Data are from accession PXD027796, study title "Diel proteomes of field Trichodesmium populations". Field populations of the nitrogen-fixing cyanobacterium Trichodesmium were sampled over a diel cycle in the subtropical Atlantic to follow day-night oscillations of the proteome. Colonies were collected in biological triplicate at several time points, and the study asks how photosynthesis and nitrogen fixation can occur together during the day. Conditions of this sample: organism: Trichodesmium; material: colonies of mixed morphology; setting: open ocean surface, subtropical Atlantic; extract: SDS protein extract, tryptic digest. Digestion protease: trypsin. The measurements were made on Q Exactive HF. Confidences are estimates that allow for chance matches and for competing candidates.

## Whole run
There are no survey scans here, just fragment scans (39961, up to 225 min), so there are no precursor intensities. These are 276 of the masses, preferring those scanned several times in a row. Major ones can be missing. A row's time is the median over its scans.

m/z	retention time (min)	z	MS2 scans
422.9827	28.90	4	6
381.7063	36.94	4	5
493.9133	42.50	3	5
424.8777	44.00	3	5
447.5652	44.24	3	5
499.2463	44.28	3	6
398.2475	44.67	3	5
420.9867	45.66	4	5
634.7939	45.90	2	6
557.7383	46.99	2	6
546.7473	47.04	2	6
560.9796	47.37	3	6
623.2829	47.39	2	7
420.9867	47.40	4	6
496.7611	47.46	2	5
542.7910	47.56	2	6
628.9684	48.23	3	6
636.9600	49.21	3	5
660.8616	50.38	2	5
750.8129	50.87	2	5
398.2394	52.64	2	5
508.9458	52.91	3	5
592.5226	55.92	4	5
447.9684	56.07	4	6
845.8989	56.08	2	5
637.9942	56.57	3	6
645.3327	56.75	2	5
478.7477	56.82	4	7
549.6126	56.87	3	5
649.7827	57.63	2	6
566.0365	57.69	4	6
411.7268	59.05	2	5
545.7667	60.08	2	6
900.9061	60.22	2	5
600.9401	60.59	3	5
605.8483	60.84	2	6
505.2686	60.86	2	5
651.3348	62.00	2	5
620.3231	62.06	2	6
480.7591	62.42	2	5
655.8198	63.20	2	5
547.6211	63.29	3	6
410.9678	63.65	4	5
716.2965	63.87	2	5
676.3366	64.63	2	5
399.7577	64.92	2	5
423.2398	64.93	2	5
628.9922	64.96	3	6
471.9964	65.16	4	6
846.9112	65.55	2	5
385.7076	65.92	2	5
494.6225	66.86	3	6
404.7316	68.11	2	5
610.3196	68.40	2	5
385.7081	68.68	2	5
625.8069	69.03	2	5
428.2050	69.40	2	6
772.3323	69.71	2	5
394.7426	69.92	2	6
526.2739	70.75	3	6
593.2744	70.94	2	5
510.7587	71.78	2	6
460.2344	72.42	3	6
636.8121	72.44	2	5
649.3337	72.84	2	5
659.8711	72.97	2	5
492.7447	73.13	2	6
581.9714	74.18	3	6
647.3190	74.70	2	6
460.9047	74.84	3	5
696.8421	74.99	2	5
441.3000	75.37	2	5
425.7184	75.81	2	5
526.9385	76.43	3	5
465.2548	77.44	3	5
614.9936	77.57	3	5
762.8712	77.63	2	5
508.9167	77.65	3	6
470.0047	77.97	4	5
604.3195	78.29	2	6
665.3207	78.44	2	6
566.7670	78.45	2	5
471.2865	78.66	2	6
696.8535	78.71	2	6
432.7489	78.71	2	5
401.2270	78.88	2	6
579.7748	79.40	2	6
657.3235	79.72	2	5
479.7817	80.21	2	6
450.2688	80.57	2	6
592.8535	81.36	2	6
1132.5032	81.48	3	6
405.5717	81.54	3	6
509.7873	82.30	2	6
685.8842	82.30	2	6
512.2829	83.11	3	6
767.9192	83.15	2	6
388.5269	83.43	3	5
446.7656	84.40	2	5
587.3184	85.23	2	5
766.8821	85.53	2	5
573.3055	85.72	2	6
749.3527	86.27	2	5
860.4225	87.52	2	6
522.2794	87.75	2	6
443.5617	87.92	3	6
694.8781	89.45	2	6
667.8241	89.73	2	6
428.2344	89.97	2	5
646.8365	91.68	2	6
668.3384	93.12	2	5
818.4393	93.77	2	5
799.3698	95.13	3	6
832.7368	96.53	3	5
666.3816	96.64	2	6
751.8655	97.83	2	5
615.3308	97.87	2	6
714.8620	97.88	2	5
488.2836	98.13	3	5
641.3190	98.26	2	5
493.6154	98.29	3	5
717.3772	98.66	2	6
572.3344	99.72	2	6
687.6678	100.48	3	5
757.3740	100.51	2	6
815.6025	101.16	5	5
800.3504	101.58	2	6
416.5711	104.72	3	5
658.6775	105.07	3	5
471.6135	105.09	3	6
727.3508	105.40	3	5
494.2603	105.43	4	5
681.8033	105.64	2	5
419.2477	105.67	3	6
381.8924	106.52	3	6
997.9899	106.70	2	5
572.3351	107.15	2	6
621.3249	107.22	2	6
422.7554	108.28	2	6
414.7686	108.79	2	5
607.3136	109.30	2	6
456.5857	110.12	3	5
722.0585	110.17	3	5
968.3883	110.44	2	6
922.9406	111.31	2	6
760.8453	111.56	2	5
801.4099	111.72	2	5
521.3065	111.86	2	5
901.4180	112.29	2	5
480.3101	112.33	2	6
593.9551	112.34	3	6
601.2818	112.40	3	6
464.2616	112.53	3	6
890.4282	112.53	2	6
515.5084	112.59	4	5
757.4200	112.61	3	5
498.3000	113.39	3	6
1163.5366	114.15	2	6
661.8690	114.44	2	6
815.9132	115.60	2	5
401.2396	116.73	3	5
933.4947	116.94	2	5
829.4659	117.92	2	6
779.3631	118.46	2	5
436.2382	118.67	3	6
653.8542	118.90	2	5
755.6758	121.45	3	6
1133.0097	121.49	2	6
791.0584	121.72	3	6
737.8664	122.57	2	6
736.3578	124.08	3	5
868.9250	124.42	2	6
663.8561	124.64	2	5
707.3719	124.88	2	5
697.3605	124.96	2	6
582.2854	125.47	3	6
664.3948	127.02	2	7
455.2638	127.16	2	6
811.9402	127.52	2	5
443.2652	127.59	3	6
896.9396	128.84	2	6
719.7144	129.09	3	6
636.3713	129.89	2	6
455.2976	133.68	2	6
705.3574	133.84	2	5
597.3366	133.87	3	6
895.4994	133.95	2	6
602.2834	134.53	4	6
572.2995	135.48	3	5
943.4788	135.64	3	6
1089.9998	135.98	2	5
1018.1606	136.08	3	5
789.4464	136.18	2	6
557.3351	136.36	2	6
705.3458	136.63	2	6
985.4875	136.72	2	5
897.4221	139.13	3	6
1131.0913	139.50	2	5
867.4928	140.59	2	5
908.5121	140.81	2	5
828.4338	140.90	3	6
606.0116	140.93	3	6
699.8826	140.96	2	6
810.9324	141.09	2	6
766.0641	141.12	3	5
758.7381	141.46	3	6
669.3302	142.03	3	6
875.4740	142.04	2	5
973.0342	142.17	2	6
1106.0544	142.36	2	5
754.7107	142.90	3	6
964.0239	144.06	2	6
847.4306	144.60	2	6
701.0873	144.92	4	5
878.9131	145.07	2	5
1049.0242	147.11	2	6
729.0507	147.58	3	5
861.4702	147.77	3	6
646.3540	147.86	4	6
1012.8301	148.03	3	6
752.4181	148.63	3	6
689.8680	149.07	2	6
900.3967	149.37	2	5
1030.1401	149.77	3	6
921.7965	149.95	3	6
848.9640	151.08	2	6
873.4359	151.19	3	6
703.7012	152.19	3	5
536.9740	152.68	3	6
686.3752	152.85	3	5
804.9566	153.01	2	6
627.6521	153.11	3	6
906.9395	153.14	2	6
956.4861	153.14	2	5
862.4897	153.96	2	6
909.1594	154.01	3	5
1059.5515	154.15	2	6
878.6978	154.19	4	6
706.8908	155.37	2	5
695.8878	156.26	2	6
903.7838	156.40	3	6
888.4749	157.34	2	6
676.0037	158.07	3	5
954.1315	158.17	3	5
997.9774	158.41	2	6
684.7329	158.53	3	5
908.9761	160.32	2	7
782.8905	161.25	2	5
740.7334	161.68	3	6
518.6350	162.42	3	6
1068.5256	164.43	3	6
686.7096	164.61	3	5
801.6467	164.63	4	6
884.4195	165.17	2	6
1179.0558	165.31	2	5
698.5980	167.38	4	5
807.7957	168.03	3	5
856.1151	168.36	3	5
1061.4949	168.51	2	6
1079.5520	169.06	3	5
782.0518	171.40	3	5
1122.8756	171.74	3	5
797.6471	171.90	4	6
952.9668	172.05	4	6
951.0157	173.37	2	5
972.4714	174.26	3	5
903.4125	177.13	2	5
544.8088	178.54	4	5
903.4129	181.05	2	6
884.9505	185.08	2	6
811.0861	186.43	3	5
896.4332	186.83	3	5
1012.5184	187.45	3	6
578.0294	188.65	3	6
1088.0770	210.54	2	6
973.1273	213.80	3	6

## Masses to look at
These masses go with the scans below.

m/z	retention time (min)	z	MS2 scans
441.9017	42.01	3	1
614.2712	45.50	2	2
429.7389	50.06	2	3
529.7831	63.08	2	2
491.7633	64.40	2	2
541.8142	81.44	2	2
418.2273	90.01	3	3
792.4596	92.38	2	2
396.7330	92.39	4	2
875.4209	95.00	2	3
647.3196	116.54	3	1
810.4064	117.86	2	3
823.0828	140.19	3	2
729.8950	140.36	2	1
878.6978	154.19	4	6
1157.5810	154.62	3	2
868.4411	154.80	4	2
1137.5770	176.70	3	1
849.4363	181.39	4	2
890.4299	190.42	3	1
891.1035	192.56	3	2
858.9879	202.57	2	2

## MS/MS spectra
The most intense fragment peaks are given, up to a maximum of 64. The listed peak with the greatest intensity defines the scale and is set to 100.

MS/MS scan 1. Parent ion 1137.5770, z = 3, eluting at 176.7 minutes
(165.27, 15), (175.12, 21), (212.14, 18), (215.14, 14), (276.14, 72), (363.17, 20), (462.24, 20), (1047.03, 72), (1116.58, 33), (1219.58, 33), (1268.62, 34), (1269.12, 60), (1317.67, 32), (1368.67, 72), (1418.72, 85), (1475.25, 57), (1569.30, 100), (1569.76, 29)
Shortlist:
1) M(ox)KSVLSTTVASADLAGRFPSGSDLESVQGSLQR - 0.90
Fragment matches:
175.12 → y1
1116.58 → y10
1418.72 → y28 2+
1475.25 → y29 2+
276.14 → b2
363.17 → b3
462.24 → b4
1047.03 → b21 2+
1269.12 → b25 2+
212.14 → b2-CH4SO

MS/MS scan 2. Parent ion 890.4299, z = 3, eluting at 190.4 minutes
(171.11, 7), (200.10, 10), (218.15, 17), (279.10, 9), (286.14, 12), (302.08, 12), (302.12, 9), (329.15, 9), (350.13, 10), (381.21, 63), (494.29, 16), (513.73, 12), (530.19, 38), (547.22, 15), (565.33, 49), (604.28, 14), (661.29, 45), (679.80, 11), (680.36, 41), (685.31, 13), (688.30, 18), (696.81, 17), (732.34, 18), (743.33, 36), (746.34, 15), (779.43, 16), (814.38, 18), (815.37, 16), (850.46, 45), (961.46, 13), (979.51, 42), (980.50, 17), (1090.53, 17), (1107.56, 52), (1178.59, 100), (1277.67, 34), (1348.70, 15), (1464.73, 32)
Shortlist:
1) M(ox)EAAE(-h2o)KLASNYDAVAQEAVDAIYAK - 0.30
2) M(ox)E(-h2o)AAEKLASNYDAVAQEAVDAIYAK - 0.30
3) M(ox)EAAEKLASNYD(-h2o)AVAQEAVDAIYAK - 0.20
4) M(ox)EAAEKLAS(-h2o)NYDAVAQEAVDAIYAK - 0.10
Too few site-determining ions to place the modification firmly.
Fragment matches for the first candidate:
218.15 → y2
381.21 → y3
494.29 → y4
565.33 → y5
680.36 → y6
779.43 → y7
850.46 → y8
979.51 → y9
1107.56 → y10
1178.59 → y11
1277.67 → y12
1348.70 → y13
530.19 → b5
661.29 → b12 2+
696.81 → b13 2+
746.34 → b14 2+
1090.53 → y10-NH3
513.73 → b10-NH3 2+
688.30 → b13-NH3 2+
171.11 → int AV
200.10 → int AQ
279.10 → int YD
286.14 → int DAV
329.15 → int AQE

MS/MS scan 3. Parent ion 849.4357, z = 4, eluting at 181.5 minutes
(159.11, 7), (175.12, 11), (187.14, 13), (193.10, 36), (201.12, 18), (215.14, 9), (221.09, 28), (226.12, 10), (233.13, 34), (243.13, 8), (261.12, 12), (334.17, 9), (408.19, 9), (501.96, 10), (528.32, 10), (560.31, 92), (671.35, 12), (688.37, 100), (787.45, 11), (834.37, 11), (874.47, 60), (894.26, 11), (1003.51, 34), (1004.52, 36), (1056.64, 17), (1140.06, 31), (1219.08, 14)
Shortlist:
1) MKSVLSTTVASADLAGRFPSGSDLESVQGSLQR - 0.60
Fragment matches:
175.12 → y1
560.31 → y5
688.37 → y6
787.45 → y7
874.47 → y8
1003.51 → y9
1140.06 → b23 2+
671.35 → y6-NH3
201.12 → int LS
215.14 → int LE-CO
243.13 → int LE
1004.52 → y9 isotope

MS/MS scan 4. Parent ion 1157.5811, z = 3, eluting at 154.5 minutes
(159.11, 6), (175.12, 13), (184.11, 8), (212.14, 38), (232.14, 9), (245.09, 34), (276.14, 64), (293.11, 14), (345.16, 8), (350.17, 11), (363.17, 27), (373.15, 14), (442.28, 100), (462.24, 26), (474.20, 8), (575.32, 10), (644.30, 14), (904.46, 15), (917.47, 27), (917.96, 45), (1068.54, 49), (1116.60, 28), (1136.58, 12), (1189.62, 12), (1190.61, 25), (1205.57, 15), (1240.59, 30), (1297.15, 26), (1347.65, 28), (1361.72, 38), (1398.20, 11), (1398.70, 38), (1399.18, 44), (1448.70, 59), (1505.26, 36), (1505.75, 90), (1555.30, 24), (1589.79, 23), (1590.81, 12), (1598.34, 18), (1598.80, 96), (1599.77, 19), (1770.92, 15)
Shortlist:
1) M(ox)KSVLTTTIASADLGGRYPSSSDLESVQGSLQR - 0.90
Fragment matches:
175.12 → y1
1116.60 → y10
1589.79 → y15
1068.54 → y20 2+
1240.59 → y24 2+
1297.15 → y25 2+
1347.65 → y26 2+
1398.20 → y27 2+
1448.70 → y28 2+
1505.26 → y29 2+
276.14 → b2
363.17 → b3
462.24 → b4
575.32 → b5
212.14 → b2-CH4SO
345.16 → b3-H2O
1505.75 → y29 2+ isotope

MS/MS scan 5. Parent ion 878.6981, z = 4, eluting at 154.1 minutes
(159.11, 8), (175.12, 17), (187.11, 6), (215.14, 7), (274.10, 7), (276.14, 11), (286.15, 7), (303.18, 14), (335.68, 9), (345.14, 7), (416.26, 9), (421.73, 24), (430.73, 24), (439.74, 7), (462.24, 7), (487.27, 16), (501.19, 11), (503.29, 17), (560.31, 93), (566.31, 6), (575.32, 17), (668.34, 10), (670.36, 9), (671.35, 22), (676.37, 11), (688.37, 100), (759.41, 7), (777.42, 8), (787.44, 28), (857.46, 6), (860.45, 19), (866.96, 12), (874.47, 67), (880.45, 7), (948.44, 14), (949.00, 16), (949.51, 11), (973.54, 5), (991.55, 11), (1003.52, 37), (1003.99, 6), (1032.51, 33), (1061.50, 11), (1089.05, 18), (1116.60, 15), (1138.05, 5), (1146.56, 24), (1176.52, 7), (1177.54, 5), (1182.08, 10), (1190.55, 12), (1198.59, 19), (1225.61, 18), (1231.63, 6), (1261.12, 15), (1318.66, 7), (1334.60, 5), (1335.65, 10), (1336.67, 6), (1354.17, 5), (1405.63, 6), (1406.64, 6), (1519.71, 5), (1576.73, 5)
Shortlist:
1) (cam)-MKSVLTTTIASADLGGRYPSSSDLESVQGSLQR - 0.20
2) MK(cam)SVLTTTIASADLGGRYPSSSDLESVQGSLQR - 0.05
3) MKSVLTTTIASAD(cam)LGGRYPSSSDLESVQGSLQR - 0.05
Too few site-determining ions to place the modification firmly.
Fragment matches for the first candidate:
175.12 → y1
303.18 → y2
416.26 → y3
503.29 → y4
560.31 → y5
688.37 → y6
787.44 → y7
874.47 → y8
1003.52 → y9
1116.60 → y10
1231.63 → y11
1318.66 → y12
1198.59 → b23 2+
286.15 → y2-NH3
670.36 → y6-H2O
671.35 → y6-NH3
335.68 → y6-H2O 2+
1089.05 → b21-NH3 2+
1354.17 → b26-H2O 2+
159.11 → int SV-CO
187.11 → int SV
215.14 → int LT
274.10 → int SAD
345.14 → int ASAD

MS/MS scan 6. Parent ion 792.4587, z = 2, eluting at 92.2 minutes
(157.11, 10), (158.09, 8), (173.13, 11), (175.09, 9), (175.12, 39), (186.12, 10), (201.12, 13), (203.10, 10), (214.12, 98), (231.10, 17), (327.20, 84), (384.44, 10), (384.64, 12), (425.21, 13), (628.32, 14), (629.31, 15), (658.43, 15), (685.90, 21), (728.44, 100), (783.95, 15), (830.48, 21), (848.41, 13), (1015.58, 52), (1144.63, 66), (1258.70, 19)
Shortlist:
1) VNLIEGKGDKLIER - 0.99
Fragment matches:
175.12 → y1
658.43 → y5
830.48 → y7
1015.58 → y9
1144.63 → y10
685.90 → y12 2+
214.12 → b2
327.20 → b3
157.11 → y1-H2O
158.09 → y1-NH3
186.12 → a2
783.95 → parent-NH3 2+

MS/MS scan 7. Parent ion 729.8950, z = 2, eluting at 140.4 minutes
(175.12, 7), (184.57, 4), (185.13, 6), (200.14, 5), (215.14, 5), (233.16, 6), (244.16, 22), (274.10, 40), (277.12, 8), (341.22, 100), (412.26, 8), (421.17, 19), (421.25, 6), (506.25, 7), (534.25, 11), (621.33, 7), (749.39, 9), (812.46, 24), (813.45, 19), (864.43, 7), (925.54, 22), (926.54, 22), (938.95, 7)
Shortlist:
1) SGEFLITAEVAPPK - 0.99
Fragment matches:
244.16 → y2
341.22 → y3
412.26 → y4
812.46 → y8
925.54 → y9
274.10 → b3
421.17 → b4
534.25 → b5
215.14 → int IT
277.12 → int EF
926.54 → y9 isotope

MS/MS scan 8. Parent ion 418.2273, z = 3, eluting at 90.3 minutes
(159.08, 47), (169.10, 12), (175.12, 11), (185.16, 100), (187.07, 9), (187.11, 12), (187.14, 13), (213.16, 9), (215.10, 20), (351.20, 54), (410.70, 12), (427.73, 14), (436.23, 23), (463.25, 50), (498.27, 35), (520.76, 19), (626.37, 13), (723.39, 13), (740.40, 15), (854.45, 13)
Shortlist: no confident match

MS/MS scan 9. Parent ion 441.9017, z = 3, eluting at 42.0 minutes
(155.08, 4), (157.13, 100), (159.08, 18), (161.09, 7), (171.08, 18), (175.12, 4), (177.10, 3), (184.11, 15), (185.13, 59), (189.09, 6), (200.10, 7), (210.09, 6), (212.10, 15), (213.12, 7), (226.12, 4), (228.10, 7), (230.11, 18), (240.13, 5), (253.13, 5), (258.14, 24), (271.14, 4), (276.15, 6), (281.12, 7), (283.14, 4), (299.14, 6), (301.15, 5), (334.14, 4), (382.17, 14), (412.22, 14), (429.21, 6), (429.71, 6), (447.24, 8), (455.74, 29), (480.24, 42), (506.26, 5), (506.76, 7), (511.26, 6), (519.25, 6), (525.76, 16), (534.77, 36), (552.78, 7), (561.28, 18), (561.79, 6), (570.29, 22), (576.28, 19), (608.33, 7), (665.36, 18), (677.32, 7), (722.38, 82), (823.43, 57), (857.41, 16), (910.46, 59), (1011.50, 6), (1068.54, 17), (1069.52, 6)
Shortlist:
1) LAAGTSTGGKGFEK - 0.99
Fragment matches:
276.15 → y2
480.24 → y4
608.33 → y5
665.36 → y6
722.38 → y7
823.43 → y8
412.22 → y8 2+
910.46 → y9
455.74 → y9 2+
1011.50 → y10
506.26 → y10 2+
1068.54 → y11
534.77 → y11 2+
570.29 → y12 2+
185.13 → b2
258.14 → y2-H2O
525.76 → y11-H2O 2+
561.28 → y12-H2O 2+
157.13 → a2
159.08 → int GT
161.09 → int TS-CO
171.08 → int TS-H2O
189.09 → int TS
200.10 → int AAG
212.10 → int AGT-H2O
230.11 → int AGT
301.15 → int AAGT
334.14 → int GFE

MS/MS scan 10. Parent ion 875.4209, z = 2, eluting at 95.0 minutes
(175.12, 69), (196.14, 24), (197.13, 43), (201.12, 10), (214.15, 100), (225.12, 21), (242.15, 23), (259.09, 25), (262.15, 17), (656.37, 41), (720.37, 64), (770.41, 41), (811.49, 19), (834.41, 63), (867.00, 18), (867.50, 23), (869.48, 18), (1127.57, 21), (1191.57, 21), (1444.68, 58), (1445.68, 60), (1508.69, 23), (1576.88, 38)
Shortlist:
1) QISTEEEVNP(ox)M(ox)TLAR - 0.30
Fragment matches:
175.12 → y1
720.37 → y6
834.41 → y7
1191.57 → y10
1508.69 → y13
242.15 → b2
656.37 → y6-CH4SO
770.41 → y7-CH4SO
869.48 → y8-CH4SO
1127.57 → y10-CH4SO
1444.68 → y13-CH4SO
225.12 → b2-NH3
214.15 → a2
201.12 → int IS
259.09 → int EE
1445.68 → y13-CH4SO isotope

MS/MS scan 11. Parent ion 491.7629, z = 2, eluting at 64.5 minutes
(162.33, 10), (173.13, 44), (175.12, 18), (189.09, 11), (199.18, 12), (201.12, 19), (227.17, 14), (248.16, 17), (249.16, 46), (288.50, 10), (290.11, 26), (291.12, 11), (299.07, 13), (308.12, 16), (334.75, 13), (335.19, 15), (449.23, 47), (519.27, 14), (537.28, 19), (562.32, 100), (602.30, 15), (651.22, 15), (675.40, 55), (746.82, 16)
Shortlist:
1) GSYILNSTK - 0.99
Fragment matches:
248.16 → y2
335.19 → y3
449.23 → y4
562.32 → y5
675.40 → y6
308.12 → b3
290.11 → b3-H2O
189.09 → int ST
199.18 → int IL-CO
227.17 → int IL

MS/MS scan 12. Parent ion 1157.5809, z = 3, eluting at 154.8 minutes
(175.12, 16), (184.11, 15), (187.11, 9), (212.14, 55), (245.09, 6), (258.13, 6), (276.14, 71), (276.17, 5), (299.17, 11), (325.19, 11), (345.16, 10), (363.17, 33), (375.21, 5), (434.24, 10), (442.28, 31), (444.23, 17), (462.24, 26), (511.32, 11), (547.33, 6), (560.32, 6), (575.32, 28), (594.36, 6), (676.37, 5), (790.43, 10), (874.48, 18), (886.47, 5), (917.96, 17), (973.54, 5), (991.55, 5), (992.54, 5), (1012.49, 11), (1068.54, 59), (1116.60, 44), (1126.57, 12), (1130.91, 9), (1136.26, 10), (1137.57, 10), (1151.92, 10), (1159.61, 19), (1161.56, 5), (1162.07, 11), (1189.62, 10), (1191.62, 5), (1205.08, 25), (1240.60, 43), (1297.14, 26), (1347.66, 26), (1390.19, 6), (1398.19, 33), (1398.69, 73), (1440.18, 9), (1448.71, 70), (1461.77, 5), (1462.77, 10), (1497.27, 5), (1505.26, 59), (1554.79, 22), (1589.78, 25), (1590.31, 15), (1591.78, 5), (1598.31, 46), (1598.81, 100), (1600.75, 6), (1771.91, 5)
Same precursor as scan 4 and at about the same time. Recurring here: scan 4's y15, y20 2+, y24 2+, y25 2+, y26 2+, y27 2+, y28 2+ and y29 2+.
Shortlist:
1) M(ox)KSVLTTTIASADLGGRYPSSSDLESVQGSLQR - 0.99
Fragment matches:
175.12 → y1
560.32 → y5
874.48 → y8
1116.60 → y10
1589.78 → y15
1068.54 → y20 2+
1161.56 → y22 2+
1205.08 → y23 2+
1240.60 → y24 2+
1297.14 → y25 2+
1347.66 → y26 2+
1398.19 → y27 2+
1448.71 → y28 2+
1505.26 → y29 2+
1554.79 → y30 2+
1598.31 → y31 2+
276.14 → b2
363.17 → b3
462.24 → b4
575.32 → b5
676.37 → b6
991.55 → b9
212.14 → b2-CH4SO
258.13 → b2-H2O
299.17 → b3-CH4SO
345.16 → b3-H2O
444.23 → b4-H2O
511.32 → b5-CH4SO
973.54 → b9-H2O
434.24 → a4
547.33 → a5
1151.92 → parent-NH3 3+
187.11 → int SV
1162.07 → y22 2+ isotope
1398.69 → y27 2+ isotope
1598.81 → y31 2+ isotope

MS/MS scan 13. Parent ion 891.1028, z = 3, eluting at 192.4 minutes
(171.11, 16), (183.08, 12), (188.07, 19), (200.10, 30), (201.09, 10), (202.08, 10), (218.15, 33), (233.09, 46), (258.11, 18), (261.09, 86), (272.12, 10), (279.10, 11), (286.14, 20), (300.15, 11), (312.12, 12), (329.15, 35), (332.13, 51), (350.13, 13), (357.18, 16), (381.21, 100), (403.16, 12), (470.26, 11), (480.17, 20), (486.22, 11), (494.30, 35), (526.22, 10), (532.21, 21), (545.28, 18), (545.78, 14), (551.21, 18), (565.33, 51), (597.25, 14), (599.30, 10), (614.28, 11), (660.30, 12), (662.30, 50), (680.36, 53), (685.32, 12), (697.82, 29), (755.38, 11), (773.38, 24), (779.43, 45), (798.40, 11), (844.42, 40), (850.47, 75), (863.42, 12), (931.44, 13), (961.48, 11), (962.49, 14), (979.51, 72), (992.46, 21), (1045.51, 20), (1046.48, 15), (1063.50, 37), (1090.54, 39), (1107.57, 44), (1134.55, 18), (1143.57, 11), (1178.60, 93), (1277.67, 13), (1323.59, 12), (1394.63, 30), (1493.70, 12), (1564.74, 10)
Shortlist:
1) MEAAEKLASNYDAVAQEAVDAIYAK - 0.99
Fragment matches:
218.15 → y2
381.21 → y3
494.30 → y4
565.33 → y5
680.36 → y6
779.43 → y7
850.47 → y8
979.51 → y9
1107.57 → y10
1178.60 → y11
1277.67 → y12
261.09 → b2
332.13 → b3
403.16 → b4
532.21 → b5
660.30 → b6
773.38 → b7
844.42 → b8
1045.51 → b10
1323.59 → b12
662.30 → b12 2+
1394.63 → b13
697.82 → b13 2+
1493.70 → b14
1564.74 → b15
962.49 → y9-NH3
1090.54 → y10-NH3
545.28 → y10-H2O 2+
545.78 → y10-NH3 2+
755.38 → b7-H2O
233.09 → a2
171.11 → int AV
183.08 → int EA-H2O
200.10 → int AQ
201.09 → int EA
202.08 → int SN
258.11 → int QE
272.12 → int EAA
279.10 → int YD
286.14 → int DAV
300.15 → int EAV
329.15 → int AQE
350.13 → int YDA
357.18 → int DAVA
480.17 → int SNYD

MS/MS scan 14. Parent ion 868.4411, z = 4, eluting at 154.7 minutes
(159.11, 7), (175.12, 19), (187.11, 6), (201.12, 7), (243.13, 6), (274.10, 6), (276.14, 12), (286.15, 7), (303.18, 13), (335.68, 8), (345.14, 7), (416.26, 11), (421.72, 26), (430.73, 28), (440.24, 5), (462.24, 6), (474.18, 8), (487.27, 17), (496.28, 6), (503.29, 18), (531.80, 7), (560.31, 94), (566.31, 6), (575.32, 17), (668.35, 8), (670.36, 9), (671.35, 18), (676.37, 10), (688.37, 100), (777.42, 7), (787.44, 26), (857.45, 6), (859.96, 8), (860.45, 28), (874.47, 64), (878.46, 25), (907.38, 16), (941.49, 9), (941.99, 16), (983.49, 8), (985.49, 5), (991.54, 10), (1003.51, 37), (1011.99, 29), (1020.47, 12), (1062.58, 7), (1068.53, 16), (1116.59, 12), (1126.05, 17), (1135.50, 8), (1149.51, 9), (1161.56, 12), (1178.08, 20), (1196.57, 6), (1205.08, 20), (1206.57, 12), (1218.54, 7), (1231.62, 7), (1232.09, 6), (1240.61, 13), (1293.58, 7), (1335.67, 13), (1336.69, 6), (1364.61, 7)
The same neutral mass as scan 4, in a different charge state and at about the same time. The peaks in common include that scan's b2, b4, b5, y1, y10, y20 2+ and y24 2+.
Shortlist:
1) M(ox)KSVLTTTIASADLGGRYPSSSDLESVQGSLQR - 0.99
Fragment matches:
175.12 → y1
303.18 → y2
416.26 → y3
503.29 → y4
560.31 → y5
688.37 → y6
787.44 → y7
874.47 → y8
1003.51 → y9
1116.59 → y10
1231.62 → y11
983.49 → y18 2+
1011.99 → y19 2+
1068.53 → y20 2+
1126.05 → y21 2+
1161.56 → y22 2+
1205.08 → y23 2+
1240.61 → y24 2+
276.14 → b2
462.24 → b4
575.32 → b5
676.37 → b6
777.42 → b7
878.46 → b8
991.54 → b9
496.28 → b9 2+
1062.58 → b10
531.80 → b10 2+
1335.67 → b13
668.35 → b13 2+
859.96 → b17 2+
941.49 → b18 2+
1178.08 → b23 2+
286.15 → y2-NH3
670.36 → y6-H2O
671.35 → y6-NH3
335.68 → y6-H2O 2+
857.45 → y8-NH3
1196.57 → y23-NH3 2+
1232.09 → y24-NH3 2+
860.45 → b8-H2O
430.73 → b8-H2O 2+
487.27 → b9-H2O 2+
566.31 → b11-H2O 2+
159.11 → int SV-CO
187.11 → int SV
201.12 → int SL
243.13 → int LE
274.10 → int SAD
345.14 → int ASAD
474.18 → int PSSSD
941.99 → b18 2+ isotope

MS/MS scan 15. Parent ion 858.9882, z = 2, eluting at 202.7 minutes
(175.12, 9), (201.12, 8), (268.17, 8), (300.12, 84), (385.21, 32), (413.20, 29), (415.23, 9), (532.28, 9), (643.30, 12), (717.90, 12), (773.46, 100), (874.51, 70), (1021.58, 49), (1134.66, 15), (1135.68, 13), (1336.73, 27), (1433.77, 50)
Shortlist:
1) LGIPSDLFTPVFAIAR - 0.90
Fragment matches:
175.12 → y1
773.46 → y7
874.51 → y8
1021.58 → y9
1134.66 → y10
1336.73 → y12
1433.77 → y13
268.17 → int GIP
300.12 → int PSD
413.20 → int IPSD
415.23 → int PVFA

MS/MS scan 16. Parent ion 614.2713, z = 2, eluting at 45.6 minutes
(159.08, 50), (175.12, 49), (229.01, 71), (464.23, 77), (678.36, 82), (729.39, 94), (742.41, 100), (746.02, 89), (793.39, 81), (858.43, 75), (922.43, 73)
Shortlist:
1) SAM(ox)EDTLAAM(ox)R - 0.99
Fragment matches:
175.12 → y1
464.23 → y4
678.36 → y6
793.39 → y7
922.43 → y8
159.08 → b2
729.39 → y7-CH4SO
858.43 → y8-CH4SO

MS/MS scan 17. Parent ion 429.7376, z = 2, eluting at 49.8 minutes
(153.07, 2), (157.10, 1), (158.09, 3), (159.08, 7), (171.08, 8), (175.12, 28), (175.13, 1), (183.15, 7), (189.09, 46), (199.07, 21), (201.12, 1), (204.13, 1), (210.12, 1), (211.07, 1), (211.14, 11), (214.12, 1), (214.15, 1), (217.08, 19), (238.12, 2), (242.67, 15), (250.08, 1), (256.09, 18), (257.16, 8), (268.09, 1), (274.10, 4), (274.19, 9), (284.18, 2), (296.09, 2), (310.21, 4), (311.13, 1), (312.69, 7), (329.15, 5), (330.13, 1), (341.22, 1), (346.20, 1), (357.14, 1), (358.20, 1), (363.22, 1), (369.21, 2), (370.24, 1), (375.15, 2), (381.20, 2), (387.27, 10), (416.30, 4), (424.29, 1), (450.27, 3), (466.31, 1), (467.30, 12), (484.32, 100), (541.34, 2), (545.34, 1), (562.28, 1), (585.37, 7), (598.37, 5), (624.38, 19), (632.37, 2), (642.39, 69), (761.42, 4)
Shortlist:
1) DTGTPLVR - 0.99
Fragment matches:
175.12 → y1
274.19 → y2
387.27 → y3
484.32 → y4
242.67 → y4 2+
585.37 → y5
642.39 → y6
217.08 → b2
274.10 → b3
375.15 → b4
158.09 → y1-NH3
257.16 → y2-NH3
370.24 → y3-NH3
466.31 → y4-H2O
467.30 → y4-NH3
284.18 → y5-H2O 2+
624.38 → y6-H2O
312.69 → y6-H2O 2+
363.22 → y7-H2O 2+
199.07 → b2-H2O
256.09 → b3-H2O
357.14 → b4-H2O
189.09 → a2
159.08 → int TG
183.15 → int PL-CO
211.14 → int PL
310.21 → int PLV
369.21 → int GTPL

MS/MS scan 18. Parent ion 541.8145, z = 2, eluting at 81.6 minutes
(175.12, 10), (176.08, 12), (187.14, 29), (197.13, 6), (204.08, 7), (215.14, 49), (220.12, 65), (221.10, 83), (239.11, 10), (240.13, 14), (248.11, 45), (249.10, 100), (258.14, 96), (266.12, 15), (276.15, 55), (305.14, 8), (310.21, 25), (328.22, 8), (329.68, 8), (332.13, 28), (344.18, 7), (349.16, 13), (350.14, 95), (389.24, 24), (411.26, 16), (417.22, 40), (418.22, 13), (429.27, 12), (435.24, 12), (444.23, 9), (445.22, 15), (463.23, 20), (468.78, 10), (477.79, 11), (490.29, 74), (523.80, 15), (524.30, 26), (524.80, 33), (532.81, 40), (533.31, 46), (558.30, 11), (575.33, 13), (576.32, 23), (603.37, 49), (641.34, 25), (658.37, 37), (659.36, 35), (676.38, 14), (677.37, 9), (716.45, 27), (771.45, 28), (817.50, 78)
Shortlist:
1) QHTLLTLEK - 0.99
Fragment matches:
276.15 → y2
389.24 → y3
490.29 → y4
603.37 → y5
716.45 → y6
817.50 → y7
477.79 → y8 2+
266.12 → b2
258.14 → y2-H2O
468.78 → y8-H2O 2+
248.11 → b2-H2O
249.10 → b2-NH3
349.16 → b3-H2O
350.14 → b3-NH3
463.23 → b4-NH3
575.33 → b5-H2O
576.32 → b5-NH3
676.38 → b6-H2O
532.81 → parent-H2O 2+
533.31 → parent-NH3 2+
187.14 → int TL-CO
197.13 → int TL-H2O
215.14 → int TL
221.10 → int HT-H2O
239.11 → int HT
310.21 → int TLL-H2O
328.22 → int TLL
429.27 → int TLLT

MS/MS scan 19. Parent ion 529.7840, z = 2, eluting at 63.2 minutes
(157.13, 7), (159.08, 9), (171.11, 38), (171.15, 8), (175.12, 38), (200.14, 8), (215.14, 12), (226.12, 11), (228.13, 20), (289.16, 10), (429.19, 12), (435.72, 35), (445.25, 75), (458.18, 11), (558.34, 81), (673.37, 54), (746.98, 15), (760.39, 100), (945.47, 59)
Shortlist:
1) LGQSDLGVNR - 0.99
Fragment matches:
175.12 → y1
289.16 → y2
445.25 → y4
558.34 → y5
673.37 → y6
760.39 → y7
945.47 → y9
171.11 → b2
435.72 → y8-H2O 2+

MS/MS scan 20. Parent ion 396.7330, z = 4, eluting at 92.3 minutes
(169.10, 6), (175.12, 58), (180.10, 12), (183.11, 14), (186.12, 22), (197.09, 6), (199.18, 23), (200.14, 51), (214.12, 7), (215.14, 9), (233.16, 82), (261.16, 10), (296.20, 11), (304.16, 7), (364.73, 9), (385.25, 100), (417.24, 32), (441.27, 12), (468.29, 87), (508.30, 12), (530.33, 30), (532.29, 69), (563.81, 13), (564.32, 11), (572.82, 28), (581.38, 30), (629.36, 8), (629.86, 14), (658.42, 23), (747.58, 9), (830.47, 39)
Same neutral mass as scan 6, in a different charge state and at about the same time. Shared peaks include that scan's b2, y1, y5 and y7.
Shortlist:
1) VNLIEGKGDKLIER - 0.99
Fragment matches:
175.12 → y1
304.16 → y2
417.24 → y3
530.33 → y4
658.42 → y5
830.47 → y7
508.30 → y9 2+
572.82 → y10 2+
629.36 → y11 2+
214.12 → b2
563.81 → y10-H2O 2+
197.09 → b2-NH3
186.12 → a2

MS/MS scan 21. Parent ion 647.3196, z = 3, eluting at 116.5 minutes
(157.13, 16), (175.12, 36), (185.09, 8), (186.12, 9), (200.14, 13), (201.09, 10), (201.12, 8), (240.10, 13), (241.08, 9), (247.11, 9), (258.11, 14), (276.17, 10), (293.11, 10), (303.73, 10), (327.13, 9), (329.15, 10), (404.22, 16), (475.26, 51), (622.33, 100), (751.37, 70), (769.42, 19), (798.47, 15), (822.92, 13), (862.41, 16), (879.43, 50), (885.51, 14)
Shortlist:
1) AKQLAEQYEQEFAQTR - 0.99
Fragment matches:
175.12 → y1
276.17 → y2
404.22 → y3
475.26 → y4
622.33 → y5
751.37 → y6
879.43 → y7
200.14 → b2
769.42 → b7
862.41 → y7-NH3
201.09 → int AE
240.10 → int EQ-H2O
258.11 → int EQ
293.11 → int YE
329.15 → int AEQ

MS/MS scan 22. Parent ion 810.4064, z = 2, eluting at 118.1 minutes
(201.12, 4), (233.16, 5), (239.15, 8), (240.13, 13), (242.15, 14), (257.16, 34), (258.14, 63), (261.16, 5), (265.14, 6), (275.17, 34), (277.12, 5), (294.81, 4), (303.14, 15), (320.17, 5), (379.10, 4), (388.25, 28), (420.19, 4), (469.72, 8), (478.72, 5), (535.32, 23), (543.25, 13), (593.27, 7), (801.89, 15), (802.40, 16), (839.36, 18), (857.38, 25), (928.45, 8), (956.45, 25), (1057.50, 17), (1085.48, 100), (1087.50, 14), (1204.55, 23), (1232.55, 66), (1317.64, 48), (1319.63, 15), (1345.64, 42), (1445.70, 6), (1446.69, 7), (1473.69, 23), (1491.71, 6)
Shortlist:
1) YRGSEYTVEFLQK - 0.99
Fragment matches:
275.17 → y2
388.25 → y3
535.32 → y4
320.17 → b2
593.27 → b5
857.38 → b7
956.45 → b8
478.72 → b8 2+
1085.48 → b9
543.25 → b9 2+
1232.55 → b10
1345.64 → b11
1473.69 → b12
257.16 → y2-H2O
258.14 → y2-NH3
303.14 → b2-NH3
839.36 → b7-H2O
420.19 → b7-H2O 2+
469.72 → b8-H2O 2+
928.45 → a8
1057.50 → a9
1204.55 → a10
1317.64 → a11
1445.70 → a12
801.89 → parent-NH3 2+
201.12 → int TV
233.16 → int FL-CO
242.15 → int LQ
261.16 → int FL
277.12 → int EF

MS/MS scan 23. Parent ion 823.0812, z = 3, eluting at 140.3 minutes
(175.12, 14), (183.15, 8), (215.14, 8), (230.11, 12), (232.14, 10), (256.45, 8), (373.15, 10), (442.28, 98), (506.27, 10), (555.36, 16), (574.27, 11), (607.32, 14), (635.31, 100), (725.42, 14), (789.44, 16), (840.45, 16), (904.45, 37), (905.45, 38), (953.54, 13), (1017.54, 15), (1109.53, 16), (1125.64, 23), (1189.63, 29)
Shortlist:
1) RSVYEPM(ox)QTGITAIDSM(ox)IPIGR - 0.90
Fragment matches:
175.12 → y1
232.14 → y2
442.28 → y4
555.36 → y5
904.45 → y8
1017.54 → y9
1189.63 → y11
506.27 → b4
635.31 → b5
840.45 → y8-CH4SO
953.54 → y9-CH4SO
574.27 → b10-H2O 2+
607.32 → a5
215.14 → int IT
230.11 → int QT
373.15 → int PM(ox)Q
905.45 → y8 isotope

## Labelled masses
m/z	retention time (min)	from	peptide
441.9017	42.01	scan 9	LAAGTSTGGKGFEK
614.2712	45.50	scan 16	SAM(ox)EDTLAAM(ox)R
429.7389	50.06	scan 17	DTGTPLVR
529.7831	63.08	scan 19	LGQSDLGVNR
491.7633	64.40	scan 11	GSYILNSTK
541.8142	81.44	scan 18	QHTLLTLEK
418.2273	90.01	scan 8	not assigned
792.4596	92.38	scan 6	VNLIEGKGDKLIER
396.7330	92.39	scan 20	VNLIEGKGDKLIER
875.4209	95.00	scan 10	QISTEEEVNP(ox)M(ox)TLAR (only a guess)
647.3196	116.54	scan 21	AKQLAEQYEQEFAQTR
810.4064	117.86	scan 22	YRGSEYTVEFLQK
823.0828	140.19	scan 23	RSVYEPM(ox)QTGITAIDSM(ox)IPIGR
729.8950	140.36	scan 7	SGEFLITAEVAPPK
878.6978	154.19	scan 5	(cam)-MKSVLTTTIASADLGGRYPSSSDLESVQGSLQR (only a guess)
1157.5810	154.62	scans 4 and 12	M(ox)KSVLTTTIASADLGGRYPSSSDLESVQGSLQR
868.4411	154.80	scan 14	M(ox)KSVLTTTIASADLGGRYPSSSDLESVQGSLQR
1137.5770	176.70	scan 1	M(ox)KSVLSTTVASADLAGRFPSGSDLESVQGSLQR
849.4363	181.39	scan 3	MKSVLSTTVASADLAGRFPSGSDLESVQGSLQR (uncertain)
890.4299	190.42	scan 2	M(ox)EAAE(-h2o)KLASNYDAVAQEAVDAIYAK (site uncertain)
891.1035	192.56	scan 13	MEAAEKLASNYDAVAQEAVDAIYAK
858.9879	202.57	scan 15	LGIPSDLFTPVFAIAR